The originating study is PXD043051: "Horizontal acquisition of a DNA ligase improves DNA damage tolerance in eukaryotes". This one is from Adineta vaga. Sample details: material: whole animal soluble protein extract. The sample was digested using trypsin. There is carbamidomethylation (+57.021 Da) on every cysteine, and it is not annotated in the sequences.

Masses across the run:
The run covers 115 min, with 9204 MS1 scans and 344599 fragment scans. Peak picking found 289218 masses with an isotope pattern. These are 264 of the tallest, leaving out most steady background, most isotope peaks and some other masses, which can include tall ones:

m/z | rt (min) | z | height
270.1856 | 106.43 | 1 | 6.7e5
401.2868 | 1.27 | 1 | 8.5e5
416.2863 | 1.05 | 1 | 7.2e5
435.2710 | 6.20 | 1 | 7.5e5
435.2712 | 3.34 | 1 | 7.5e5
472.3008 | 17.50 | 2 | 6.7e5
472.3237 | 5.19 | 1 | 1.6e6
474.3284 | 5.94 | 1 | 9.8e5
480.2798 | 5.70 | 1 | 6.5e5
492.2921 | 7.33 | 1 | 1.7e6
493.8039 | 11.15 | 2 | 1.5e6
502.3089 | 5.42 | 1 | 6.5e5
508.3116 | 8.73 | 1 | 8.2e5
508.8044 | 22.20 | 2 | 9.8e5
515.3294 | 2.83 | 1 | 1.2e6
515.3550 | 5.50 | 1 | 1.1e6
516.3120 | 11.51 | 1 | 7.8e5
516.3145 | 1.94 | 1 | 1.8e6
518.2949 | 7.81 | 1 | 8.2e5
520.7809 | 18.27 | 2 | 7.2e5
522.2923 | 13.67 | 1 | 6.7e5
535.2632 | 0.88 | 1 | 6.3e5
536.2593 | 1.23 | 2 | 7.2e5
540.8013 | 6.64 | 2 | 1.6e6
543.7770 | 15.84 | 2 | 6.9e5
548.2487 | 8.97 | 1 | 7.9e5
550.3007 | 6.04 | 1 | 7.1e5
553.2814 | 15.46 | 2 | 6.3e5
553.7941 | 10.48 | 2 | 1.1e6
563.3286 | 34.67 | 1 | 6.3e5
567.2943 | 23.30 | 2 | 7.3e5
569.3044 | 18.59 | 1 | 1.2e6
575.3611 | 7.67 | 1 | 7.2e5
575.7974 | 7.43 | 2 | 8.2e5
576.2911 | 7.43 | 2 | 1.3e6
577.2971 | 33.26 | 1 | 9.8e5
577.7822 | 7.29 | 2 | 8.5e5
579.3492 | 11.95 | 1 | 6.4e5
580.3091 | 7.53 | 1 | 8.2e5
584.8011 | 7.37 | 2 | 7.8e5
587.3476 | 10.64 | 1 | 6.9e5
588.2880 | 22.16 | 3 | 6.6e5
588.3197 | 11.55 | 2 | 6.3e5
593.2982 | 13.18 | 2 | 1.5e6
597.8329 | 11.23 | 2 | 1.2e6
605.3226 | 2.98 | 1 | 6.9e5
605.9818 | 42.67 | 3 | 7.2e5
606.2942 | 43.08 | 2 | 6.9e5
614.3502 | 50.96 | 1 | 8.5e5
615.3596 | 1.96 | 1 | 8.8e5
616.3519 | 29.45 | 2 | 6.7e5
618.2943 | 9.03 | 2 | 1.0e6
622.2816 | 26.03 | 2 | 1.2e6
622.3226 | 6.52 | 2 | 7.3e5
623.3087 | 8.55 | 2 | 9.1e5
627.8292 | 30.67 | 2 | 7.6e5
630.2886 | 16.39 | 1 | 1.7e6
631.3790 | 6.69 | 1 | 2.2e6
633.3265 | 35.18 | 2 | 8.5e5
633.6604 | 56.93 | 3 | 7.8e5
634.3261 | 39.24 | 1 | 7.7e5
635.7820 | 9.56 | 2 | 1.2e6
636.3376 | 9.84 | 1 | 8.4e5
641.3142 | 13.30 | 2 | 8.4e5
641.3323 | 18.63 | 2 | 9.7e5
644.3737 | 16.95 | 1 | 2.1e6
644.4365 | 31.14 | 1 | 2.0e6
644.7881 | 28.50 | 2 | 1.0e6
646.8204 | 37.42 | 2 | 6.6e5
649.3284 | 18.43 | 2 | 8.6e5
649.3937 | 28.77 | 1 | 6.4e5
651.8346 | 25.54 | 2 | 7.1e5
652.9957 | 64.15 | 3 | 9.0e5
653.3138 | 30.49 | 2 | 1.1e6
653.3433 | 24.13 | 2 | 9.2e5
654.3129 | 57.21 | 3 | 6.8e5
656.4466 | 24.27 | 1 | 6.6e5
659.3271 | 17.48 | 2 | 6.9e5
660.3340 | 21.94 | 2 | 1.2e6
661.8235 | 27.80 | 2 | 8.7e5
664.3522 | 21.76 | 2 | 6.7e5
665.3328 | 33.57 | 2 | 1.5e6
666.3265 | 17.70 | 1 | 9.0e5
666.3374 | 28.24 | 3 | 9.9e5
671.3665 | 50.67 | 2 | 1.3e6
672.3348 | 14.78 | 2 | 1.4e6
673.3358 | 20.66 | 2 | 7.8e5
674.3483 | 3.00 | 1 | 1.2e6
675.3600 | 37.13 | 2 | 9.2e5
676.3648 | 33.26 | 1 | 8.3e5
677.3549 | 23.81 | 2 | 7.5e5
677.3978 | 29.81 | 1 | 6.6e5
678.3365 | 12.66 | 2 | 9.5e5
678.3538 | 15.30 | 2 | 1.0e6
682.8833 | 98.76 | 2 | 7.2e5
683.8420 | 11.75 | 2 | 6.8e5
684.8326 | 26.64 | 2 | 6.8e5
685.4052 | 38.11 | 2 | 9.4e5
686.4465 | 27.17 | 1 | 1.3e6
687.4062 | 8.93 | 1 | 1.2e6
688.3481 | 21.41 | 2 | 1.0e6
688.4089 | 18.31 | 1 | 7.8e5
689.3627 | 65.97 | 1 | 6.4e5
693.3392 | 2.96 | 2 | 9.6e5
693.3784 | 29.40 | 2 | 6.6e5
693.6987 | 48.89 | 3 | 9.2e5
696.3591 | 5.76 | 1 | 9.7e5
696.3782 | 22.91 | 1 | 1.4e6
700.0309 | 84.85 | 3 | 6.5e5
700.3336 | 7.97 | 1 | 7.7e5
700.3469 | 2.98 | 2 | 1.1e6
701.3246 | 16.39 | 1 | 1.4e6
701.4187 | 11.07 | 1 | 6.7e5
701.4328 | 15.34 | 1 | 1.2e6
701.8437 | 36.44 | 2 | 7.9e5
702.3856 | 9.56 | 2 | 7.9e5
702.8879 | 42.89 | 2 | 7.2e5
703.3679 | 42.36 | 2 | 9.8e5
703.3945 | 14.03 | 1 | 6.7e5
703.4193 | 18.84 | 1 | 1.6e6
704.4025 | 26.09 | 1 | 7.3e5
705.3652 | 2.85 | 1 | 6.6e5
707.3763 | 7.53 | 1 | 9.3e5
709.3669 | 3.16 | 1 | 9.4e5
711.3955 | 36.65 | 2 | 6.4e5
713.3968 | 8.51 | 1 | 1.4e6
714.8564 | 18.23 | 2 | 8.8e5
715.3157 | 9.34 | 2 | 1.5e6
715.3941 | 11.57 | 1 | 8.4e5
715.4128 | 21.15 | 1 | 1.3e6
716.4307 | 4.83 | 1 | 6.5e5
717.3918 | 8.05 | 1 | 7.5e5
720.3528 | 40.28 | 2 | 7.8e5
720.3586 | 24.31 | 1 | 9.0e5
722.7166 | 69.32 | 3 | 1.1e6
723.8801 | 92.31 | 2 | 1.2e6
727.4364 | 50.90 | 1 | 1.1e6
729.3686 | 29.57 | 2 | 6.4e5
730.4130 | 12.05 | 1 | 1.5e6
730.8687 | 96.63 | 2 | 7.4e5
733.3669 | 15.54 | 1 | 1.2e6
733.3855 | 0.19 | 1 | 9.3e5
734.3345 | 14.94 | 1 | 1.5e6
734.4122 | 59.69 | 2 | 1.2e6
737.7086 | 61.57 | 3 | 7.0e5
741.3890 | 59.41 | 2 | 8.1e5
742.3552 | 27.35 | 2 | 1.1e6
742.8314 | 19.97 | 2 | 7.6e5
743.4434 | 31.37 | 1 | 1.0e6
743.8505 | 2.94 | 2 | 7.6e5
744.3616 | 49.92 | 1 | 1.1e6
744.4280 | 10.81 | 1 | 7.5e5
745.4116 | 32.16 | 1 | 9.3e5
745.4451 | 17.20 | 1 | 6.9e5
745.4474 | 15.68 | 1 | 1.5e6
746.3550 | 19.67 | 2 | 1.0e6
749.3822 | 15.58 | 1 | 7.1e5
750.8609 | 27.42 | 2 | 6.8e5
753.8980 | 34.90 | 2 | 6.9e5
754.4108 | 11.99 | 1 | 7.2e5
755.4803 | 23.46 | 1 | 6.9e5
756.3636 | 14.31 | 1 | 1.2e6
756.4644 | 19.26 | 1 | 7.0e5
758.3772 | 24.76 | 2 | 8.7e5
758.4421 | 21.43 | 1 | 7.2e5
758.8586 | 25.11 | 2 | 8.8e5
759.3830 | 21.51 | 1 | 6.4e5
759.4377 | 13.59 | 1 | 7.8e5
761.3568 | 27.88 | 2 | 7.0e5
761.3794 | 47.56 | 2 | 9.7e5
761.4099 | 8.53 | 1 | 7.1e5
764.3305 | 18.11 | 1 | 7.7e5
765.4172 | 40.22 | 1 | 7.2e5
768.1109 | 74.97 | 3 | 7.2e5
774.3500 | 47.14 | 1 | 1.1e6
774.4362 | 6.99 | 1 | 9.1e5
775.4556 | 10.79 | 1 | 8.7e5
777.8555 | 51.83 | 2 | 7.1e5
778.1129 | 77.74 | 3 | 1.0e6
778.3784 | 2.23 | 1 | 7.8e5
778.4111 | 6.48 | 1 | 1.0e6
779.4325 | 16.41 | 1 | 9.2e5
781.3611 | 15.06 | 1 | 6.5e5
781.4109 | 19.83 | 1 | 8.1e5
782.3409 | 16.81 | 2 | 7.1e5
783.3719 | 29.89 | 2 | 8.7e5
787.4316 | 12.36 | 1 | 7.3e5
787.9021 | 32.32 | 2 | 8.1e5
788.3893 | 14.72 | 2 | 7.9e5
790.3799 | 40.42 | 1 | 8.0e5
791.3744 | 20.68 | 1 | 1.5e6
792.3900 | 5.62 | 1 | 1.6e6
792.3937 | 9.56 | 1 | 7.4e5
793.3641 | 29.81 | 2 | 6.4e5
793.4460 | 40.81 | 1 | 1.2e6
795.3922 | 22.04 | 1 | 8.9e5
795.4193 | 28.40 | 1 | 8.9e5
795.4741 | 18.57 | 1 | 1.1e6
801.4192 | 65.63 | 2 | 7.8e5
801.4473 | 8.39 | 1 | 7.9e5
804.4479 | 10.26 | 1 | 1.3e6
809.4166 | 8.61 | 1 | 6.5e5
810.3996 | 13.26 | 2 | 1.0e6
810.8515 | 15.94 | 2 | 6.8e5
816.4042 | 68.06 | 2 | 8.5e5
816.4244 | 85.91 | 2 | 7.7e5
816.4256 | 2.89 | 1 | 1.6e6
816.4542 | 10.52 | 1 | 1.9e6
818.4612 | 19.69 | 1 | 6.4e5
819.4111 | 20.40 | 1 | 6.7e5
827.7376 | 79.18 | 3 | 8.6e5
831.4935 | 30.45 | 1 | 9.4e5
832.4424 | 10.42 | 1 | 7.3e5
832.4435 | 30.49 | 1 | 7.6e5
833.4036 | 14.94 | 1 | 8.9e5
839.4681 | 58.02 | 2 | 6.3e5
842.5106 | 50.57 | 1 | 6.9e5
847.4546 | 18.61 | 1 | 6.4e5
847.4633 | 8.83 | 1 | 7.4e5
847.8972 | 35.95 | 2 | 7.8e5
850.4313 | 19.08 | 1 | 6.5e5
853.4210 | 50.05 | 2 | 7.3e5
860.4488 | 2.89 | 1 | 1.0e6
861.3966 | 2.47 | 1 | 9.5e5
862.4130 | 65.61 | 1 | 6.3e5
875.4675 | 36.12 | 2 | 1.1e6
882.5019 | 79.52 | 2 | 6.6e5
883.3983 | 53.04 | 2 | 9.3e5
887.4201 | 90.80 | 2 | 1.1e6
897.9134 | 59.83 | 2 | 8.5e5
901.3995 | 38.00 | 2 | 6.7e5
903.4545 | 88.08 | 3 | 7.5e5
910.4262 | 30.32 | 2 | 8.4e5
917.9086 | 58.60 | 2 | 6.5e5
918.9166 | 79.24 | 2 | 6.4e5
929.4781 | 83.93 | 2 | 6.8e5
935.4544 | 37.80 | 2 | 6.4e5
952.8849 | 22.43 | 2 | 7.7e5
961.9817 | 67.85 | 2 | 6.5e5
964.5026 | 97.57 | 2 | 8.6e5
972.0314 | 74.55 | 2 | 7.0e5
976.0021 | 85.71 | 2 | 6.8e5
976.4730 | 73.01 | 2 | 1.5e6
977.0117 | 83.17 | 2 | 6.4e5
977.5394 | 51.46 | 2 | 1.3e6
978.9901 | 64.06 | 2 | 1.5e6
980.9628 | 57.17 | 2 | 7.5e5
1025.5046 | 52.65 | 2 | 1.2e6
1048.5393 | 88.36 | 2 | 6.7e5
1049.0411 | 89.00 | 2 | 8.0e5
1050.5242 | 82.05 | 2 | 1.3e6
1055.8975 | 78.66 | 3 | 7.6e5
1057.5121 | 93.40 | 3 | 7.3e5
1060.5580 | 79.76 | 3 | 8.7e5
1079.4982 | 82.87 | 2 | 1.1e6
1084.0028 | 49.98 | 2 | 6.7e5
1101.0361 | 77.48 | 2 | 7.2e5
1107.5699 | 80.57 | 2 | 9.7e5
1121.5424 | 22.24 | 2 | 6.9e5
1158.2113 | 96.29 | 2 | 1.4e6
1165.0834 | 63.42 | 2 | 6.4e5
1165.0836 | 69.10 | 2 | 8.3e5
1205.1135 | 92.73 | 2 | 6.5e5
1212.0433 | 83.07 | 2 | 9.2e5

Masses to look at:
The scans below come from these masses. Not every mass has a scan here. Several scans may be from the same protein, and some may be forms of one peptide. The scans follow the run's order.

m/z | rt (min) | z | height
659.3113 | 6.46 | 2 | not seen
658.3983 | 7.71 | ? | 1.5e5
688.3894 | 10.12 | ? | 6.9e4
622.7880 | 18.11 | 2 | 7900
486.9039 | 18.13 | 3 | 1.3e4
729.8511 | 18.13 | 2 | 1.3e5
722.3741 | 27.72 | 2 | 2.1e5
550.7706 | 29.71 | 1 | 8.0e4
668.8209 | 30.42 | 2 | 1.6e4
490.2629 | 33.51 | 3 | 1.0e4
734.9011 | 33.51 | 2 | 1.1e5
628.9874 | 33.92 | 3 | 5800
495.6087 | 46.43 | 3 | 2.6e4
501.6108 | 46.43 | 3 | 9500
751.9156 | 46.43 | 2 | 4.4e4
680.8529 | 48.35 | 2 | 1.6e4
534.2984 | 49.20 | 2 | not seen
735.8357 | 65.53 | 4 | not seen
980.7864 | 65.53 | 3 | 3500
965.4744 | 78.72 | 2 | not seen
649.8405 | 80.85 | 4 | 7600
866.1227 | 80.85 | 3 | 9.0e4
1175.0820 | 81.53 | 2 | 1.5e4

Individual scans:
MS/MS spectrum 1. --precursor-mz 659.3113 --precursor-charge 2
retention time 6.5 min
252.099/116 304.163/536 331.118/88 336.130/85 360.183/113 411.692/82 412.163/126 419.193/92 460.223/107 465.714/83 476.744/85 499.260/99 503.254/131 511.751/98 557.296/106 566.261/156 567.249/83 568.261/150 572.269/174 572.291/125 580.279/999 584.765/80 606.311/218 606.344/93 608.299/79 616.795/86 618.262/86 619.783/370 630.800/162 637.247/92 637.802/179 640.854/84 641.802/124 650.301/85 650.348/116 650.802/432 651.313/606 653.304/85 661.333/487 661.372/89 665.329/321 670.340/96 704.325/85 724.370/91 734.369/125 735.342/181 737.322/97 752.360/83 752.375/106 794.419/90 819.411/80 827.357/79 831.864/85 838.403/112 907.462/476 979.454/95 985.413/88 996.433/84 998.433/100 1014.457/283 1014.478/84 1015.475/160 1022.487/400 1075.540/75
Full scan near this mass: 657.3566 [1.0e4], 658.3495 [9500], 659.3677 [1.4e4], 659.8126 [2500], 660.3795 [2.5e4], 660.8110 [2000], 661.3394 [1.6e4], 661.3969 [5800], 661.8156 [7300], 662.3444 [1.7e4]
Assigned peaks: 304.163: y2, 419.193: y3, 566.261: y4, 665.329: y5, 907.462: y7, 1022.487: y8, 511.751: y8++, 580.279: y9++, 630.800: y10++, 653.304: b6, 752.375: b7, 1014.457: b9, 734.369: b7-H2O, 735.342: b7-NH3, 650.301: precursor-H2O++, 650.802: precursor-NH3++
Shortlist:
1) GTHDNKVFDER [0.99]
Protein: a variant or close relative of peptidylprolyl isomerase (XAT740_LOCUS36695, A0A815PEA2, Adineta ricciae)

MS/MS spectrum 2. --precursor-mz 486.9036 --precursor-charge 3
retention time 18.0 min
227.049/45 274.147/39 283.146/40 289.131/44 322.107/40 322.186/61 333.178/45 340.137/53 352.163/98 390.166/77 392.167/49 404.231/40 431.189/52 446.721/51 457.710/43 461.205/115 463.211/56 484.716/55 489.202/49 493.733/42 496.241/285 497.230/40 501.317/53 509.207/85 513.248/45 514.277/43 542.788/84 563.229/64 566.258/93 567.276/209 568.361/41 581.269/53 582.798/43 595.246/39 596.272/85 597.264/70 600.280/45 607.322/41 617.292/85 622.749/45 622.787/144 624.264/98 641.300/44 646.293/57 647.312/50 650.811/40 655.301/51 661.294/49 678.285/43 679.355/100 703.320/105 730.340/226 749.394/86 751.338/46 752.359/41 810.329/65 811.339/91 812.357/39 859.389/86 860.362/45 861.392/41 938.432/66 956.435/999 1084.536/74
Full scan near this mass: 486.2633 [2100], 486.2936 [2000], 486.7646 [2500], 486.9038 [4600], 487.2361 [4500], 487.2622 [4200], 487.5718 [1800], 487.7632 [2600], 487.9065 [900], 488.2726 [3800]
Assigned peaks: 333.178: y3, 496.241: y4, 567.276: y5, 730.340: y6, 859.389: y7, 956.435: y8, 1084.536: y9, 622.787: y10++, 446.721: b7++, 938.432: y8-H2O, 289.131: internal CK, 390.166: internal PEY, 461.205: internal PEYA, 624.264: internal PEYAY
Shortlist:
1) LTCKPEYAYGEK [0.99]
Protein: peptidylprolyl isomerase (XAT740_LOCUS36695, A0A815PEA2, Adineta ricciae)

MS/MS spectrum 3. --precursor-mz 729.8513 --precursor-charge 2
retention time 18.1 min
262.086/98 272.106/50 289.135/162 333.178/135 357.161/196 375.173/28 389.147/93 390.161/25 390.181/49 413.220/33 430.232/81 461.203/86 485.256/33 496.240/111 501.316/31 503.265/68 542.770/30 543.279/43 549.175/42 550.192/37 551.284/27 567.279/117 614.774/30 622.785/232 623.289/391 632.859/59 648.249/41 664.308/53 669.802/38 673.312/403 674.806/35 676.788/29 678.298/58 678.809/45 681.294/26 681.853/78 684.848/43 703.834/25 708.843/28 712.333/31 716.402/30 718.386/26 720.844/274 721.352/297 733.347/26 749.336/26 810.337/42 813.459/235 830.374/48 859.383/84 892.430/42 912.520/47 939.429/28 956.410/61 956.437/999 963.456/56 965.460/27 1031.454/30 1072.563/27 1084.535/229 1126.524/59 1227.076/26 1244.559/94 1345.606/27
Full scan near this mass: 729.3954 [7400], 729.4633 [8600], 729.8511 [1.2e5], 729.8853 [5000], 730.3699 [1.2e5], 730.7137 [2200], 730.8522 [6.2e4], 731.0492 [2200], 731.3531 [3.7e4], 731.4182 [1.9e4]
The same neutral mass as scan 2, at another charge and at about the same time. Recurring here: that scan's y3, y4, y5, y7, y8, y9 and y10++.
Assigned peaks: 333.178: y3, 496.240: y4, 567.279: y5, 859.383: y7, 956.437: y8, 1084.535: y9, 542.770: y9++, 1244.559: y10, 622.785: y10++, 1345.606: y11, 673.312: y11++, 375.173: b3, 503.265: b4, 892.430: b7, 963.456: b8, 1126.524: b9, 664.308: y11-H2O++, 357.161: b3-H2O, 485.256: b4-H2O, 712.333: b6-NH3, 720.844: precursor-H2O++, 262.086: internal TC, 289.135: internal CK, 390.181: internal TCK, 461.203: internal PEYA, 721.352: precursor-H2O++ iso1
Shortlist:
1) LTCKPEYAYGEK [0.99]
Protein: peptidylprolyl isomerase (XAT740_LOCUS36695, A0A815PEA2, Adineta ricciae)

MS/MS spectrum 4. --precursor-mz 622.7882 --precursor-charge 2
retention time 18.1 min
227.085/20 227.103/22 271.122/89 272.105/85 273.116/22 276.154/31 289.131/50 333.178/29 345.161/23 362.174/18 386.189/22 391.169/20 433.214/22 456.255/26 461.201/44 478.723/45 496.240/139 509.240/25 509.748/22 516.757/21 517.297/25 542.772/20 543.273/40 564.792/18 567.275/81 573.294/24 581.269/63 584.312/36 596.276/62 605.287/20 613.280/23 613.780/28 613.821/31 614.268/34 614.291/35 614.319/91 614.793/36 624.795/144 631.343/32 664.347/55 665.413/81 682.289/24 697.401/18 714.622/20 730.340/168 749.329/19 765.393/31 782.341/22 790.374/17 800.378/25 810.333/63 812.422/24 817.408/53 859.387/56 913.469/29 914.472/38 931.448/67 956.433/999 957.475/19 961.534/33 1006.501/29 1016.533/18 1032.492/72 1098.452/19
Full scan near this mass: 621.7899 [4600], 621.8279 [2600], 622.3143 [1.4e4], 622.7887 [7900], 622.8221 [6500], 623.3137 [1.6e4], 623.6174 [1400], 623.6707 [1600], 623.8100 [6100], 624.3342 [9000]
Relative to scan 3, this peptide measures about 214.13 Da lighter. Recurring here: that scan's y3, y4, y5, y7, y8 and y9++. Shifted by that mass: scan 3's b4 to 289.131 (b2 here), b8 to 749.329 (b6 here).
Assigned peaks: 276.154: y2, 333.178: y3, 496.240: y4, 567.275: y5, 730.340: y6, 859.387: y7, 956.433: y8, 478.723: y8++, 542.772: y9++, 289.131: b2, 386.189: b3, 749.329: b6, 1098.452: b9, 271.122: b2-H2O, 272.105: b2-NH3, 613.780: precursor-H2O++, 614.268: precursor-NH3++, 227.103: internal PE, 461.201: internal PEYA
Shortlist:
1) CKPEYAYGEK [0.99]
Protein: peptidylprolyl isomerase (XAT740_LOCUS36695, A0A815PEA2, Adineta ricciae)

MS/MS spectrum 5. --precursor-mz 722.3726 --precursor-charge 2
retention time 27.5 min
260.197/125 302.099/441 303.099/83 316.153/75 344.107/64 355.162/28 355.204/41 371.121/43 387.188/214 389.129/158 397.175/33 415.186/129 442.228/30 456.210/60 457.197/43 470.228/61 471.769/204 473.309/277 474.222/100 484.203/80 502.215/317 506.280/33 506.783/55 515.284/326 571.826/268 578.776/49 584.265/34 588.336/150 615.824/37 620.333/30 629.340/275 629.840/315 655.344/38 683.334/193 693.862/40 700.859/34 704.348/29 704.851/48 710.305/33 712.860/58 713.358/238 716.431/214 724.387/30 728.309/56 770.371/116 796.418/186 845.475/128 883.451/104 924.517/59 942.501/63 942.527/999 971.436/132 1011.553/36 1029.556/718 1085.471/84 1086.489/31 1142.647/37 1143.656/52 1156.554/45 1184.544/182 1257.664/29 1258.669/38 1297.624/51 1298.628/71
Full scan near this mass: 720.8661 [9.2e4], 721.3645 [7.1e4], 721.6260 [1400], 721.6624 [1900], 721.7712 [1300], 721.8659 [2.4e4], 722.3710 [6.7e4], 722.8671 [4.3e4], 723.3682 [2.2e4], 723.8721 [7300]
Assigned peaks: 260.197: y2, 473.309: y5, 588.336: y6, 716.431: y7, 845.475: y8, 942.527: y9, 471.769: y9++, 1029.556: y10, 515.284: y10++, 1142.647: y11, 571.826: y11++, 1257.664: y12, 629.340: y12++, 693.862: y13++, 302.099: b3, 415.186: b4, 502.215: b5, 728.309: b7, 971.436: b9, 1085.471: b11, 1184.544: b12, 1297.624: b13, 924.517: y9-H2O, 1011.553: y10-H2O, 506.280: y10-H2O++, 620.333: y12-H2O++, 397.175: b4-H2O, 484.203: b5-H2O, 710.305: b7-H2O, 584.265: b12-NH3++, 387.188: a4, 474.222: a5, 1156.554: a12, 316.153: internal DIS, 442.228: internal SPEK, 470.228: internal PEKD, 629.840: y12++ iso1, 1143.656: y11 iso1, 1258.669: y12 iso1, 1298.628: b13 iso1
Shortlist:
1) GEDISPEKDGGVLK [0.99]
Protein: peptidylprolyl isomerase (XAT740_LOCUS36695, A0A815PEA2, Adineta ricciae)

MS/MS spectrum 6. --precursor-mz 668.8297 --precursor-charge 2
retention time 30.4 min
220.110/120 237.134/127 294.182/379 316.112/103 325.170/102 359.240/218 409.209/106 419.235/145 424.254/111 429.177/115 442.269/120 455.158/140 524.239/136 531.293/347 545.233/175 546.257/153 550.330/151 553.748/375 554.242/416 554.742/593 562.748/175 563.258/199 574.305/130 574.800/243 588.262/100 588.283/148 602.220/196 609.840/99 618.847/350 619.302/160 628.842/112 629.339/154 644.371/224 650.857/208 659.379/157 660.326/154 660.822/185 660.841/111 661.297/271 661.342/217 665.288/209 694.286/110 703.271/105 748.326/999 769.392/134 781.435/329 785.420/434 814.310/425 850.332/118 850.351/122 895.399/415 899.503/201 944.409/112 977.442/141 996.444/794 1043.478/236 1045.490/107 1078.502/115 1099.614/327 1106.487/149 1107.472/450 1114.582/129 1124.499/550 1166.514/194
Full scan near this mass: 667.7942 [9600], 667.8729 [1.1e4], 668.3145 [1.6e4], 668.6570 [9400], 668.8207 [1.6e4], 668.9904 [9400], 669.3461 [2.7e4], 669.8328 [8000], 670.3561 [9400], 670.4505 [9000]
Assigned peaks: 294.182: y2, 409.209: y3, 524.239: y4, 661.297: y5, 748.326: y6, 895.399: y7, 996.444: y8, 1124.499: y9, 562.748: y9++, 619.302: y10++, 442.269: b4, 1043.478: b9, 1106.487: y9-H2O, 1107.472: y9-NH3, 553.748: y9-H2O++, 554.242: y9-NH3++, 424.254: b4-H2O, 660.326: precursor-NH3++, 660.822: precursor-NH3++ iso1
Shortlist:
1) VIQTFSHDDFK [0.99]
Protein: Autophagy-related protein 16 domain-containing protein (BJG266_LOCUS32767, A0A818LQY0, Adineta steineri)

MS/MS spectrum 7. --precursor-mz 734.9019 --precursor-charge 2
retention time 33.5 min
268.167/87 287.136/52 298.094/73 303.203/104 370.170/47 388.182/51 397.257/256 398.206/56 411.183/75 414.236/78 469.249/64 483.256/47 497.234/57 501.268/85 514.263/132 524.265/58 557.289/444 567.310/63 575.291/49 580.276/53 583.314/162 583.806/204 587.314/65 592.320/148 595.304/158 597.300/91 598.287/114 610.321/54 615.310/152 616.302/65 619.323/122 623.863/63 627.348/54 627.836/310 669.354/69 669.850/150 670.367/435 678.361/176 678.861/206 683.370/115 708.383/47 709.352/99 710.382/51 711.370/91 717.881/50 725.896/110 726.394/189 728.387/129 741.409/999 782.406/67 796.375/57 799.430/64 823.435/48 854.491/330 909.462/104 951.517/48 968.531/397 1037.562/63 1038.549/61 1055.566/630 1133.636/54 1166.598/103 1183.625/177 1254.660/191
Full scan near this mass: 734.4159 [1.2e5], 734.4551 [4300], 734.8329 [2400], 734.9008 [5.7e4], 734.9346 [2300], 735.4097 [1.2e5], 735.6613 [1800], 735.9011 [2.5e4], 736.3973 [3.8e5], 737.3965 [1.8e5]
Assigned peaks: 397.257: y3, 557.289: y4, 670.367: y5, 741.409: y6, 854.491: y7, 968.531: y8, 1055.566: y9, 1183.625: y10, 592.320: y10++, 1254.660: y11, 627.836: y11++, 678.361: y12++, 414.236: b4, 501.268: b5, 615.310: b6, 728.387: b7, 799.430: b8, 951.517: y8-NH3, 1037.562: y9-H2O, 1038.549: y9-NH3, 1166.598: y10-NH3, 583.314: y10-H2O++, 583.806: y10-NH3++, 619.323: y11-NH3++, 669.354: y12-H2O++, 669.850: y12-NH3++, 268.167: b3-H2O, 483.256: b5-H2O, 597.300: b6-H2O, 598.287: b6-NH3, 710.382: b7-H2O, 711.370: b7-NH3, 782.406: b8-NH3, 587.314: a6, 725.896: precursor-H2O++, 726.394: precursor-NH3++, 287.136: internal AQS, 388.182: internal TAQS, 411.183: internal LCH, 524.265: internal LCHL, 678.861: y12++ iso1
Shortlist:
1) LTAQSNIALCHLK [0.99]
Protein: peptidylprolyl isomerase (XAT740_LOCUS36695, A0A815PEA2, Adineta ricciae)

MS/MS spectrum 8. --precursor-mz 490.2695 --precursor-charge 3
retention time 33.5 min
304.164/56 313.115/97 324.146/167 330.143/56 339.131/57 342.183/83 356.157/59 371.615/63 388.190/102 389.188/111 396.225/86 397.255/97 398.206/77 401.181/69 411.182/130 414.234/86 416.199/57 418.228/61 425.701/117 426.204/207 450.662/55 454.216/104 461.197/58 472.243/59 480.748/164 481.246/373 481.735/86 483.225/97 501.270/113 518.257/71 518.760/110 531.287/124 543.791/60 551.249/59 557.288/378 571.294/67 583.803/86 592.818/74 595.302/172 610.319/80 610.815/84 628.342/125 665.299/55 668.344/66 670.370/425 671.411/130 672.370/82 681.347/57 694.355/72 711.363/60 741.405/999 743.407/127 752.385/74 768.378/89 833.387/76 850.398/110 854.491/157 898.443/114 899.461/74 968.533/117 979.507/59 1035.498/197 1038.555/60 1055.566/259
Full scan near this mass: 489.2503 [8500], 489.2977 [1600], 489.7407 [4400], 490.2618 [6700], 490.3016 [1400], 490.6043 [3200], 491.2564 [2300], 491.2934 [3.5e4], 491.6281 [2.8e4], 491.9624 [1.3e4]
Same neutral mass as scan 7, at another charge and at about the same time. Shared peaks include scan 7's b5, y3, y4, y5, y6, y7, y8 and y9.
Assigned peaks: 397.255: y3, 557.288: y4, 670.370: y5, 741.405: y6, 854.491: y7, 968.533: y8, 1055.566: y9, 414.234: b4, 501.270: b5, 583.803: y10-NH3++, 396.225: b4-H2O, 711.363: b7-NH3, 330.143: internal QSN, 401.181: internal AQSN, 411.182: internal LCH
Shortlist:
1) LTAQSNIALCHLK [0.99]
Protein: peptidylprolyl isomerase (XAT740_LOCUS36695, A0A815PEA2, Adineta ricciae)

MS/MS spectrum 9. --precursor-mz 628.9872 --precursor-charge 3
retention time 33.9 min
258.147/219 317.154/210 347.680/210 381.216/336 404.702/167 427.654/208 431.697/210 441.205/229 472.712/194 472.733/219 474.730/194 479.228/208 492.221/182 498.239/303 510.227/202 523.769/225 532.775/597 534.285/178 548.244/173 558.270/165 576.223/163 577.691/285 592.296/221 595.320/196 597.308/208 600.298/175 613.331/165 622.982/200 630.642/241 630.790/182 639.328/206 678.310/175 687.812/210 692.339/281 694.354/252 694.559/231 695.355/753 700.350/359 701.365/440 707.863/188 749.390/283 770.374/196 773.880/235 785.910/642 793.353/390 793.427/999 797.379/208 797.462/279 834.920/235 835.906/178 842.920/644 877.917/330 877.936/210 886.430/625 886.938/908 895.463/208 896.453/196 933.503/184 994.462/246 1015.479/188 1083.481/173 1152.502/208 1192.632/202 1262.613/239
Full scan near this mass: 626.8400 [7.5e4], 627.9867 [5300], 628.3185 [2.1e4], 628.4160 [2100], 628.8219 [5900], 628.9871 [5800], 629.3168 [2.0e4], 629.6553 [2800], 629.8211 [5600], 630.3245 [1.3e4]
Assigned peaks: nothing assigned
Shortlist: unassigned

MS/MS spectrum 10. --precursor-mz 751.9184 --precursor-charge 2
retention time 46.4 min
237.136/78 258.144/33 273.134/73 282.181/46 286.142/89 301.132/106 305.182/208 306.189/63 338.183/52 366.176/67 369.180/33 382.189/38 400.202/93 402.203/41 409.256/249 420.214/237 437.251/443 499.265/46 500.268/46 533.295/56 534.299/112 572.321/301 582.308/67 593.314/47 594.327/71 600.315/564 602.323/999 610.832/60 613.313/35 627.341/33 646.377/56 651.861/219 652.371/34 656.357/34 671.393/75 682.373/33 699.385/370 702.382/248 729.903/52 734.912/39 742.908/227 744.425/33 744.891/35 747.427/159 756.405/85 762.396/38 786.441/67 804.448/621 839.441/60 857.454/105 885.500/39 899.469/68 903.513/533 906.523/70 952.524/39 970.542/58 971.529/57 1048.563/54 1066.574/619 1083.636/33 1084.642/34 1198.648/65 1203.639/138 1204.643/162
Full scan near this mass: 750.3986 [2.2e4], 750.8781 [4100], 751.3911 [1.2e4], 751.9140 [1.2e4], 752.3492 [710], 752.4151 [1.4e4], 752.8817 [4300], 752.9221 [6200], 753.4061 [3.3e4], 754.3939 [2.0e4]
Assigned peaks: 305.182: y3, 420.214: y4, 533.295: y5, 646.377: y6, 747.427: y7, 804.448: y8, 903.513: y9, 1066.574: y10, 1203.639: y11, 602.323: y11++, 651.861: y12++, 702.382: y13++, 437.251: b4, 600.315: b5, 699.385: b6, 756.405: b7, 857.454: b8, 970.542: b9, 1198.648: b11, 402.203: y4-H2O, 786.441: y8-H2O, 885.500: y9-H2O, 1048.563: y10-H2O, 593.314: y11-H2O++, 282.181: b3-H2O, 582.308: b5-H2O, 839.441: b8-H2O, 952.524: b9-H2O, 409.256: a4, 572.321: a5, 671.393: a6, 742.908: precursor-H2O++, 237.136: internal VH, 258.144: internal VGT, 273.134: internal HY-CO, 286.142: internal LDG, 301.132: internal HY, 338.183: internal TVH, 400.202: internal VHY, 499.265: internal VHYV, 1204.643: y11 iso1
Shortlist:
1) VTVHYVGTLLDGTK [0.99]
Protein: peptidylprolyl isomerase (XAT740_LOCUS36695, A0A815PEA2, Adineta ricciae)

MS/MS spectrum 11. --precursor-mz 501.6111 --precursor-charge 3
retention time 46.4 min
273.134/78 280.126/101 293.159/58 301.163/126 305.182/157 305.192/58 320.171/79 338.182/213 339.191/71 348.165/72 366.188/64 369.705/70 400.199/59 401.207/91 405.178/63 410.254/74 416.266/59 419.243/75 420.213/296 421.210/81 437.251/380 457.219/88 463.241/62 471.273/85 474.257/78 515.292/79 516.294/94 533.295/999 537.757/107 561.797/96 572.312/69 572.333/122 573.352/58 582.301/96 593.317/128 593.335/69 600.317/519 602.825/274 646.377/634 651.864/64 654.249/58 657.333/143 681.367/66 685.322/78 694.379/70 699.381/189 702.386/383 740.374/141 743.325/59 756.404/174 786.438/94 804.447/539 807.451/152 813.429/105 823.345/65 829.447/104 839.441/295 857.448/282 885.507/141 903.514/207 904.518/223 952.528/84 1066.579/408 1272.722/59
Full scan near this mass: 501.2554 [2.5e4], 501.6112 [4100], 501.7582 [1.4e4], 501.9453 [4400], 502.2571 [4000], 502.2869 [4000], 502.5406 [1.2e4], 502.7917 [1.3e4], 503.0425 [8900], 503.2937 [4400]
Same neutral mass as scan 10, in a different charge state and at about the same time. Shared peaks include that scan's y4, y5, y6, y8, y9, y10, y12++ and y13++.
Assigned peaks: 305.182: y3, 420.213: y4, 533.295: y5, 646.377: y6, 804.447: y8, 903.514: y9, 1066.579: y10, 651.864: y12++, 702.386: y13++, 437.251: b4, 600.317: b5, 699.381: b6, 756.404: b7, 857.448: b8, 786.438: y8-H2O, 885.507: y9-H2O, 593.317: y11-H2O++, 419.243: b4-H2O, 582.301: b5-H2O, 681.367: b6-H2O, 369.705: b7-H2O++, 839.441: b8-H2O, 952.528: b9-H2O, 320.171: internal TVH-H2O, 338.182: internal TVH, 400.199: internal VHY, 421.210: internal YVGT, 457.219: internal HYVG, 904.518: y9 iso1
Shortlist:
1) VTVHYVGTLLDGTK [0.95]
Protein: peptidylprolyl isomerase (XAT740_LOCUS36695, A0A815PEA2, Adineta ricciae)

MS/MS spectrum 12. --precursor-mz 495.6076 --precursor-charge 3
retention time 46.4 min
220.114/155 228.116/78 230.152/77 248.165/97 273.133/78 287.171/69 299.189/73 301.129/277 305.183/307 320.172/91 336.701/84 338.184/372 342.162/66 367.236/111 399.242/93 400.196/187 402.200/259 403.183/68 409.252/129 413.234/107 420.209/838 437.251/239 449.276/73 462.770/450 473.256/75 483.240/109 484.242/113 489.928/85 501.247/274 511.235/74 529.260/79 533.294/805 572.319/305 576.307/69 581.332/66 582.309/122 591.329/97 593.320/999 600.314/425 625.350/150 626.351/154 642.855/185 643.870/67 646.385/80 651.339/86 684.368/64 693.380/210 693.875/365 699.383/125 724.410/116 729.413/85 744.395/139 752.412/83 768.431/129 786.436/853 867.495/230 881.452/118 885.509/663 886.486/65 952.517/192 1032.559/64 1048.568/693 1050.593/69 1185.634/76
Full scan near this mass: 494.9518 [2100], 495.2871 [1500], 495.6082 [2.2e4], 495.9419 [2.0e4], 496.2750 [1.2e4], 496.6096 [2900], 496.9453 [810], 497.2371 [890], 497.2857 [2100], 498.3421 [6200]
Compared with scan 11, this peptide measures about 18.01 Da lighter. Shared peaks include scan 11's b4, b5, b6, y3, y4, y5 and y6. Moved by the same mass, divided by the ion's charge: scan 11's y8 to 786.436, y9 to 885.509, y10 to 1048.568, y12++ to 642.855, y13++ to 693.380.
Assigned peaks: 248.165: y2, 305.183: y3, 420.209: y4, 533.294: y5, 646.385: y6, 729.413: y7, 786.436: y8, 885.509: y9, 1048.568: y10, 1185.634: y11, 593.320: y11++, 642.855: y12++, 693.380: y13++, 437.251: b4, 600.314: b5, 699.383: b6, 952.517: b9, 230.152: y2-H2O, 287.171: y3-H2O, 402.200: y4-H2O, 403.183: y4-NH3, 768.431: y8-H2O, 867.495: y9-H2O, 684.368: y13-H2O++, 582.309: b5-H2O, 572.319: a5, 489.928: precursor-NH3+++, 273.133: internal HY-CO, 301.129: internal HY, 320.172: internal TVH-H2O, 338.184: internal TVH, 367.236: internal GT(-18.01)LL, 400.196: internal VHY, 501.247: internal TVHY
Shortlist:
1) VTVHYVGT(-18.01)LLDGTK [0.90]
Protein: peptidylprolyl isomerase (XAT740_LOCUS36695, A0A815PEA2, Adineta ricciae)

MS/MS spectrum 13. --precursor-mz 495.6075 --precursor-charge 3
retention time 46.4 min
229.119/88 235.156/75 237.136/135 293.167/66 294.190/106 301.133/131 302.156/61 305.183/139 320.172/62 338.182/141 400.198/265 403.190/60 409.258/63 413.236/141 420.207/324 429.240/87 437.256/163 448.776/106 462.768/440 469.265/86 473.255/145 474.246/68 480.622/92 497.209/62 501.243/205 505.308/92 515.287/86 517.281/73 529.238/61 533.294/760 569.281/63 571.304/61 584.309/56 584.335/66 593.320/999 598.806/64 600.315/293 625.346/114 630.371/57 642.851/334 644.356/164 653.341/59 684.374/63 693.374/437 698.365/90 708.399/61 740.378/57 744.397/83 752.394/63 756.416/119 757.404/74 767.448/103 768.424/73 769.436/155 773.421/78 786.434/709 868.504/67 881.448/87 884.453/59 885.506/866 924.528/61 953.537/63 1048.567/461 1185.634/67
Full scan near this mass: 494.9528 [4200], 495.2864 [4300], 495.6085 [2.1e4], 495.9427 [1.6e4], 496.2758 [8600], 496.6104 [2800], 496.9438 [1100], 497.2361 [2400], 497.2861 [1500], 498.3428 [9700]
Same precursor as scan 12 and at about the same time. The peaks in common include that scan's y5, y8, y9, y10, y11, y11++, y12++ and y13++.
Assigned peaks: 305.183: y3, 420.207: y4, 533.294: y5, 786.434: y8, 885.506: y9, 1048.567: y10, 1185.634: y11, 593.320: y11++, 642.851: y12++, 693.374: y13++, 437.256: b4, 600.315: b5, 756.416: b7, 403.190: y4-NH3, 515.287: y5-H2O, 768.424: y8-H2O, 584.309: y11-H2O++, 684.374: y13-H2O++, 409.258: a4, 229.119: internal LD, 237.136: internal VH, 301.133: internal HY, 320.172: internal TVH-H2O, 338.182: internal TVH, 400.198: internal VHY, 501.243: internal TVHY
Shortlist:
1) VTVHYVGT(-18.01)LLDGTK [0.85]
Protein: peptidylprolyl isomerase (XAT740_LOCUS36695, A0A815PEA2, Adineta ricciae)

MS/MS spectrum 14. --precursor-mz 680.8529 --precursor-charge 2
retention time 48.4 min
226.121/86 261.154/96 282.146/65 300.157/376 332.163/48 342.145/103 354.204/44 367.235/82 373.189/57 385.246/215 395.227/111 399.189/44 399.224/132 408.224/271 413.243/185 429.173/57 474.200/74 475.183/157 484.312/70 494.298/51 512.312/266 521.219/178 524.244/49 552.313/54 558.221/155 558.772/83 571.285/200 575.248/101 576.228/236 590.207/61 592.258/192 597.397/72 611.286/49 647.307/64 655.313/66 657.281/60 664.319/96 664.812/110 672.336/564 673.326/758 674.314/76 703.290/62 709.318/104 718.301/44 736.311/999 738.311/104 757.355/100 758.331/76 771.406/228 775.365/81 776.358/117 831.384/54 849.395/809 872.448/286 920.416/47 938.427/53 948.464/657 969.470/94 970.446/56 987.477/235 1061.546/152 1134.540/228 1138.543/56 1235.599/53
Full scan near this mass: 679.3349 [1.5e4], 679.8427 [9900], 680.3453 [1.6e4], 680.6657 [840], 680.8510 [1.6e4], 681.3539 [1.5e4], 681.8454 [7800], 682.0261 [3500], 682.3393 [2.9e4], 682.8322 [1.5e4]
Assigned peaks: nothing assigned
Shortlist: no peptide assigned

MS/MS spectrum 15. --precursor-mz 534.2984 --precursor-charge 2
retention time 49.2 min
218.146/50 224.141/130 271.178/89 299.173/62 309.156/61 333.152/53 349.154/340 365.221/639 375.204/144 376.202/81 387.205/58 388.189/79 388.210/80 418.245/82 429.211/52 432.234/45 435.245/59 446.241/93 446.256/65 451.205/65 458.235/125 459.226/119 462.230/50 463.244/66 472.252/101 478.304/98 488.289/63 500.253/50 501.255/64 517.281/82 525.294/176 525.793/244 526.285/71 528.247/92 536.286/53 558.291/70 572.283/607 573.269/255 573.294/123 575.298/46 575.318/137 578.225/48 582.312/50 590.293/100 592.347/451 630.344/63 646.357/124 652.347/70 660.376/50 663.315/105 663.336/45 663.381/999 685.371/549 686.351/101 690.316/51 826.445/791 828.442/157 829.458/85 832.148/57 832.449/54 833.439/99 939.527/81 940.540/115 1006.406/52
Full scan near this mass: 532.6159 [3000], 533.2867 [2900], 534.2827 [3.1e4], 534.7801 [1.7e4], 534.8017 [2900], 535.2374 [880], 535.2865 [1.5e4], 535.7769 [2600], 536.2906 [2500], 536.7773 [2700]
Assigned peaks: 218.146: y2, 365.221: y3, 478.304: y4, 592.347: y5, 663.381: y6, 826.445: y7, 939.527: y8, 590.293: b5, 575.318: y5-NH3, 646.357: y6-NH3, 224.141: b2-H2O, 387.205: b3-H2O, 388.189: b3-NH3, 458.235: b4-H2O, 459.226: b4-NH3, 572.283: b5-H2O, 573.269: b5-NH3, 685.371: b6-H2O, 686.351: b6-NH3, 832.449: b7-H2O, 525.294: precursor-H2O++, 525.793: precursor-NH3++, 299.173: internal ANI, 375.204: internal NIF, 446.241: internal ANIF
Shortlist:
1) QLYANIFAK [0.99]
Protein: peptidylprolyl isomerase (XAT740_LOCUS36695, A0A815PEA2, Adineta ricciae)

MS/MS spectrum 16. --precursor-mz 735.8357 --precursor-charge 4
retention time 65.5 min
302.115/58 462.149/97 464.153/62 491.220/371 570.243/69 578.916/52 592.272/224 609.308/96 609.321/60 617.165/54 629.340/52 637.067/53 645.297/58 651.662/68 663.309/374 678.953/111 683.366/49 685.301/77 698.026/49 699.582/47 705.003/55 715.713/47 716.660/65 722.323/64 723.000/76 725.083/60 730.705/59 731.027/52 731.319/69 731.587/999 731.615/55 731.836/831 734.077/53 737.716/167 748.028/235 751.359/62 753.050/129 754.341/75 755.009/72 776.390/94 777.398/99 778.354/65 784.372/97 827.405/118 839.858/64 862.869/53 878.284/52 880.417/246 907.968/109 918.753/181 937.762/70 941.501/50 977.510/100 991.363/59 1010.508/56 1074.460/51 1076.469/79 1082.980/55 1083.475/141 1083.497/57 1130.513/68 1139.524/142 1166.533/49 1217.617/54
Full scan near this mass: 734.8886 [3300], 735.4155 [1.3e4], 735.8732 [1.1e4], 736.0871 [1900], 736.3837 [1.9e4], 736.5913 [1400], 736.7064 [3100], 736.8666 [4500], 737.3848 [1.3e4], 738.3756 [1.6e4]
Assigned peaks: 491.220: y5, 592.272: y6, 663.309: y7, 776.390: y8, 1217.617: y13, 609.308: y13++, 880.417: y25+++, 918.753: y26+++, 302.115: b2, 462.149: b3, 1082.980: b19++, 722.323: b19+++, 1139.524: b20++, 645.297: y7-H2O, 1074.460: b19-NH3++, 1130.513: b20-H2O++, 1166.533: b21-NH3++, 731.587: precursor-NH3++++, 731.836: precursor-NH3++++ iso1
Shortlist:
1) WDCGDNELHAIQFHPSGSLIATGGSDR [0.90]
Protein: Autophagy-related protein 16 domain-containing protein (BJG266_LOCUS32767, A0A818LQY0, Adineta steineri)

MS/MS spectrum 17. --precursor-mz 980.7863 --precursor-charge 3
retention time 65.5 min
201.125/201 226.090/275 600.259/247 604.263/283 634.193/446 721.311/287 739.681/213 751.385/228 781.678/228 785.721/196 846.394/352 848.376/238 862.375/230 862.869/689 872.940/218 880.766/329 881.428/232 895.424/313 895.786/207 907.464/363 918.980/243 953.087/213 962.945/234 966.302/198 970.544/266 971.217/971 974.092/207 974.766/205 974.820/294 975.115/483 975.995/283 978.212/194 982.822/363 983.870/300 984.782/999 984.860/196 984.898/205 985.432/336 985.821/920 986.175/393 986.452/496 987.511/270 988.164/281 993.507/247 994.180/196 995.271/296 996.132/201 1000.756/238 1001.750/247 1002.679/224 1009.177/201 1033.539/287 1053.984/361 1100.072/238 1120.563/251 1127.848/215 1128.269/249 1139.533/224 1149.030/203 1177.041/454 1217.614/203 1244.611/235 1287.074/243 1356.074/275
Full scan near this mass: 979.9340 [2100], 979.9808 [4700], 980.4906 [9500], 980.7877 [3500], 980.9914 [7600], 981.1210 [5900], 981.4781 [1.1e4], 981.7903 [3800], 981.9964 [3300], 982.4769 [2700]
Assigned peaks: 1033.539: y11, 1120.563: y12, 1217.614: y13, 751.385: y15++, 907.464: y18++, 975.995: y19++, 634.193: b5, 862.375: b14++, 1139.533: b20++, 974.766: precursor-H2O+++, 975.115: precursor-NH3+++
Shortlist:
1) WDCGDNELHAIQFHPSGSLIATGGSDR [0.90]
Protein: Autophagy-related protein 16 domain-containing protein (BJG266_LOCUS32767, A0A818LQY0, Adineta steineri)

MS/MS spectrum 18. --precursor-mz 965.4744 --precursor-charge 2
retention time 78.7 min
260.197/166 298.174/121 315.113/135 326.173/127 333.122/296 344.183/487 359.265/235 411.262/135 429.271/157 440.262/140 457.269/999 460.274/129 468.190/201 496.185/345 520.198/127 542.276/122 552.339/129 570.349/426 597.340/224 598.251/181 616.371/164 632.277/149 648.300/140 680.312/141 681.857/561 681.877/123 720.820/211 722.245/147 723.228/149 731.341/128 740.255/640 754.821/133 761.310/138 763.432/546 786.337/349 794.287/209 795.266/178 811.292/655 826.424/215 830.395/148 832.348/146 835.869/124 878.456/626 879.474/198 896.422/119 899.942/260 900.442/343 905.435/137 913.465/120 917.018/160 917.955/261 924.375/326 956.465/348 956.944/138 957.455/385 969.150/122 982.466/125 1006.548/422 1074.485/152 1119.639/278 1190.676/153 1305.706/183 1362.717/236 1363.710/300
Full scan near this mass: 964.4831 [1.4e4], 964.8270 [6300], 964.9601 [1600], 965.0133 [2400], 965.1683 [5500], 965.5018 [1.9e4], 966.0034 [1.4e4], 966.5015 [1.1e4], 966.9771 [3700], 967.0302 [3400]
Assigned peaks: 260.197: y2, 359.265: y3, 616.371: y5, 763.432: y6, 878.456: y7, 1006.548: y8, 1119.639: y9, 1190.676: y10, 1305.706: y11, 496.185: b4, 740.255: b6, 811.292: b7, 924.375: b8, 786.337: b13++, 835.869: b14++, 722.245: b6-H2O, 723.228: b6-NH3, 468.190: a4, 956.465: precursor-H2O++, 956.944: precursor-NH3++
Shortlist:
1) M(+15.99)SNFEDALKDFQEVIK [0.99]
Protein: peptidylprolyl isomerase (XAT740_LOCUS36695, A0A815PEA2, Adineta ricciae)

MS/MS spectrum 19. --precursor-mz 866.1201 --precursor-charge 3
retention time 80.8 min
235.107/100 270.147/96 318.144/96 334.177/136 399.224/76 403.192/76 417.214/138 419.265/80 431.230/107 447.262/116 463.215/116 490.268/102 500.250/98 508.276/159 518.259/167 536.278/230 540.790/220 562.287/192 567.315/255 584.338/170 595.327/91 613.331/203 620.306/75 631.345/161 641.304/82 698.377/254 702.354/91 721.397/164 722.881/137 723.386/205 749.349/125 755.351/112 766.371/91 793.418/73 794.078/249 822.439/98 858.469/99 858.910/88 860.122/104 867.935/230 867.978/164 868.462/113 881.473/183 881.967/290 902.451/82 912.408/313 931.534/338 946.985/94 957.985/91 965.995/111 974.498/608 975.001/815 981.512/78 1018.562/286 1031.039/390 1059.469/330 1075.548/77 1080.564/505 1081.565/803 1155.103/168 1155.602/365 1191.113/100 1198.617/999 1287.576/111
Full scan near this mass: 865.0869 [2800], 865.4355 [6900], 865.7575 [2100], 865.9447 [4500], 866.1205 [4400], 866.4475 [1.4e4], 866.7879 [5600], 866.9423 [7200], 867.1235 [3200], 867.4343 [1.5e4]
Assigned peaks: nothing assigned
Shortlist: not identified

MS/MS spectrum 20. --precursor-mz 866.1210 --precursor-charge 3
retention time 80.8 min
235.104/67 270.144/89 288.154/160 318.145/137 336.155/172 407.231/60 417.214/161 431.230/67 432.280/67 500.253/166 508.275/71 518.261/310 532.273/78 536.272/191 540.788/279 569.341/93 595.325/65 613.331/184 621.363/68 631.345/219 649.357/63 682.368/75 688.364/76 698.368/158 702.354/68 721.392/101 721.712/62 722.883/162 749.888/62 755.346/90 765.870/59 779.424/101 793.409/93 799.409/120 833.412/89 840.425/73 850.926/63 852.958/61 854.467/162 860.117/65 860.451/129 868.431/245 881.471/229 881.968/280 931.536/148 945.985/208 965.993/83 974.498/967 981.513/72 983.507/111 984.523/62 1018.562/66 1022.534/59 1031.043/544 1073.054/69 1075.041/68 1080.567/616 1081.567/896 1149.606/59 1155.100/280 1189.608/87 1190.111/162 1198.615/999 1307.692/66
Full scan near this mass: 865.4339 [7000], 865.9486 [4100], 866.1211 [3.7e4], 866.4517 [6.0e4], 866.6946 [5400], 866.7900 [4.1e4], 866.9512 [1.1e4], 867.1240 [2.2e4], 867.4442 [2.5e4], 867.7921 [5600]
Assigned peaks: nothing assigned
Shortlist: no peptide assigned

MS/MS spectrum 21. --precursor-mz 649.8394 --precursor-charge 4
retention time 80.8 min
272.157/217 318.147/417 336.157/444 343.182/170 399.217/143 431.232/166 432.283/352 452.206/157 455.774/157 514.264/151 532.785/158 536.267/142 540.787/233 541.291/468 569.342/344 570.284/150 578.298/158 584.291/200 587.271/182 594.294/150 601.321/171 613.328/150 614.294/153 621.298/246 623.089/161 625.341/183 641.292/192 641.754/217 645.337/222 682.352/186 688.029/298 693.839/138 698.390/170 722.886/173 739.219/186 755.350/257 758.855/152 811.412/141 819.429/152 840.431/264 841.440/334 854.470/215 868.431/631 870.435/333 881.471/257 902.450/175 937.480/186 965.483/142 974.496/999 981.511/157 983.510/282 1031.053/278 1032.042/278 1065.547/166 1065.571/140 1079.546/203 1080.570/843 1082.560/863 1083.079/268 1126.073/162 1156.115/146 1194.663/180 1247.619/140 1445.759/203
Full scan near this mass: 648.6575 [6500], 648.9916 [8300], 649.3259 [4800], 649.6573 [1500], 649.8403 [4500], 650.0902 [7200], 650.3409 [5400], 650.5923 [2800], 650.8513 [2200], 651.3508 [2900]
Assigned peaks: 432.283: y4, 569.342: y5, 698.390: y6, 854.470: y8, 983.510: y9, 1080.570: y10, 540.787: y10++, 722.886: y13++, 881.471: y16++, 981.511: y18++, 1031.053: y19++, 536.267: b5, 645.337: b12++, 693.839: b13-NH3++, 318.147: internal SFT-H2O, 336.157: internal SFT
Shortlist:
1) TVSFTVGE(+14.02)GFIHNIPEGVEHAITK [0.35]
Protein: a variant or close relative of peptidylprolyl isomerase (XAT740_LOCUS36695, A0A815PEA2, Adineta ricciae), if the peptide is right

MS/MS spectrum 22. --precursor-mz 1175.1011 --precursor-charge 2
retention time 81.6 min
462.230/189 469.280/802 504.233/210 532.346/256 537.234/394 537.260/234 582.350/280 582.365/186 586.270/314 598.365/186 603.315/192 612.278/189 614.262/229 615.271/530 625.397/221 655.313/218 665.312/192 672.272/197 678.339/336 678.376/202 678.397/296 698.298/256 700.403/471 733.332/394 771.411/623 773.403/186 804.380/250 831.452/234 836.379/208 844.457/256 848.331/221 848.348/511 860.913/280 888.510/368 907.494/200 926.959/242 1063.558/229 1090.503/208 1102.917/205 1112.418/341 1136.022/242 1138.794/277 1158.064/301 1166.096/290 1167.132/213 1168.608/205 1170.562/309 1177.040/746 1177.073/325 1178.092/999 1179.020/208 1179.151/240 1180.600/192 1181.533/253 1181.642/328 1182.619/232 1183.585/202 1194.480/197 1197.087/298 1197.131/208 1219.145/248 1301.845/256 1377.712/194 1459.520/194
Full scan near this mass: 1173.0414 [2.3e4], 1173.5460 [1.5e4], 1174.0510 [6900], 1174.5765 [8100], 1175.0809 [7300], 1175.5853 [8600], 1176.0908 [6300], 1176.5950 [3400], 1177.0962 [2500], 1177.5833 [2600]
Assigned peaks: nothing assigned
Shortlist: no reliable match

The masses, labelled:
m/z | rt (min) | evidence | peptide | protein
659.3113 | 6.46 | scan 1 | GTHDNKVFDER | a variant or close relative of peptidylprolyl isomerase (A0A815PEA2)
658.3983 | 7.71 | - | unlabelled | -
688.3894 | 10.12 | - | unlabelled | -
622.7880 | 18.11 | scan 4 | CKPEYAYGEK | peptidylprolyl isomerase (A0A815PEA2)
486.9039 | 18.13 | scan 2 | LTCKPEYAYGEK | peptidylprolyl isomerase (A0A815PEA2)
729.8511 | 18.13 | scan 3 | LTCKPEYAYGEK | peptidylprolyl isomerase (A0A815PEA2)
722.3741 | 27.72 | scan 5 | GEDISPEKDGGVLK | peptidylprolyl isomerase (A0A815PEA2)
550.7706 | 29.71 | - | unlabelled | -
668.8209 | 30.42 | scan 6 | VIQTFSHDDFK | Autophagy-related protein 16 domain-containing protein (A0A818LQY0)
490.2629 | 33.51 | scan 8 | LTAQSNIALCHLK | peptidylprolyl isomerase (A0A815PEA2)
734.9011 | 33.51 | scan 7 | LTAQSNIALCHLK | peptidylprolyl isomerase (A0A815PEA2)
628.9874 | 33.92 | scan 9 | unlabelled | -
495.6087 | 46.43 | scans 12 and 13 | VTVHYVGT(-18.01)LLDGTK | peptidylprolyl isomerase (A0A815PEA2)
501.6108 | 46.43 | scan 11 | VTVHYVGTLLDGTK | peptidylprolyl isomerase (A0A815PEA2)
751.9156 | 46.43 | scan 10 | VTVHYVGTLLDGTK | peptidylprolyl isomerase (A0A815PEA2)
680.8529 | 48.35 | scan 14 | unlabelled | -
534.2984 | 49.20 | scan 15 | QLYANIFAK | peptidylprolyl isomerase (A0A815PEA2)
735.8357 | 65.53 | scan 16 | WDCGDNELHAIQFHPSGSLIATGGSDR | Autophagy-related protein 16 domain-containing protein (A0A818LQY0)
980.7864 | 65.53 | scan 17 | WDCGDNELHAIQFHPSGSLIATGGSDR | Autophagy-related protein 16 domain-containing protein (A0A818LQY0)
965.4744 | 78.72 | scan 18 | M(+15.99)SNFEDALKDFQEVIK | peptidylprolyl isomerase (A0A815PEA2)
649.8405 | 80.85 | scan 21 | TVSFTVGE(+14.02)GFIHNIPEGVEHAITK (only a guess) | a variant or close relative of peptidylprolyl isomerase (A0A815PEA2), if the peptide is right
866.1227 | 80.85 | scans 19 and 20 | unlabelled | -
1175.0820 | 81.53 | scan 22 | unlabelled | -

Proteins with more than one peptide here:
- Scans 1, 2, 3, 4, 5, 7, 8, 10, 11, 12, 13, 15 and 18: 8 peptides of peptidylprolyl isomerase (XAT740_LOCUS36695, A0A815PEA2, Adineta ricciae) or of its close relatives. Scan 21 may belong here too.
- Scans 6, 16 and 17: 2 peptides of Autophagy-related protein 16 domain-containing protein (BJG266_LOCUS32767, A0A818LQY0, Adineta steineri). These scans cover residues 274-300 and 482-492 of its 566 residues.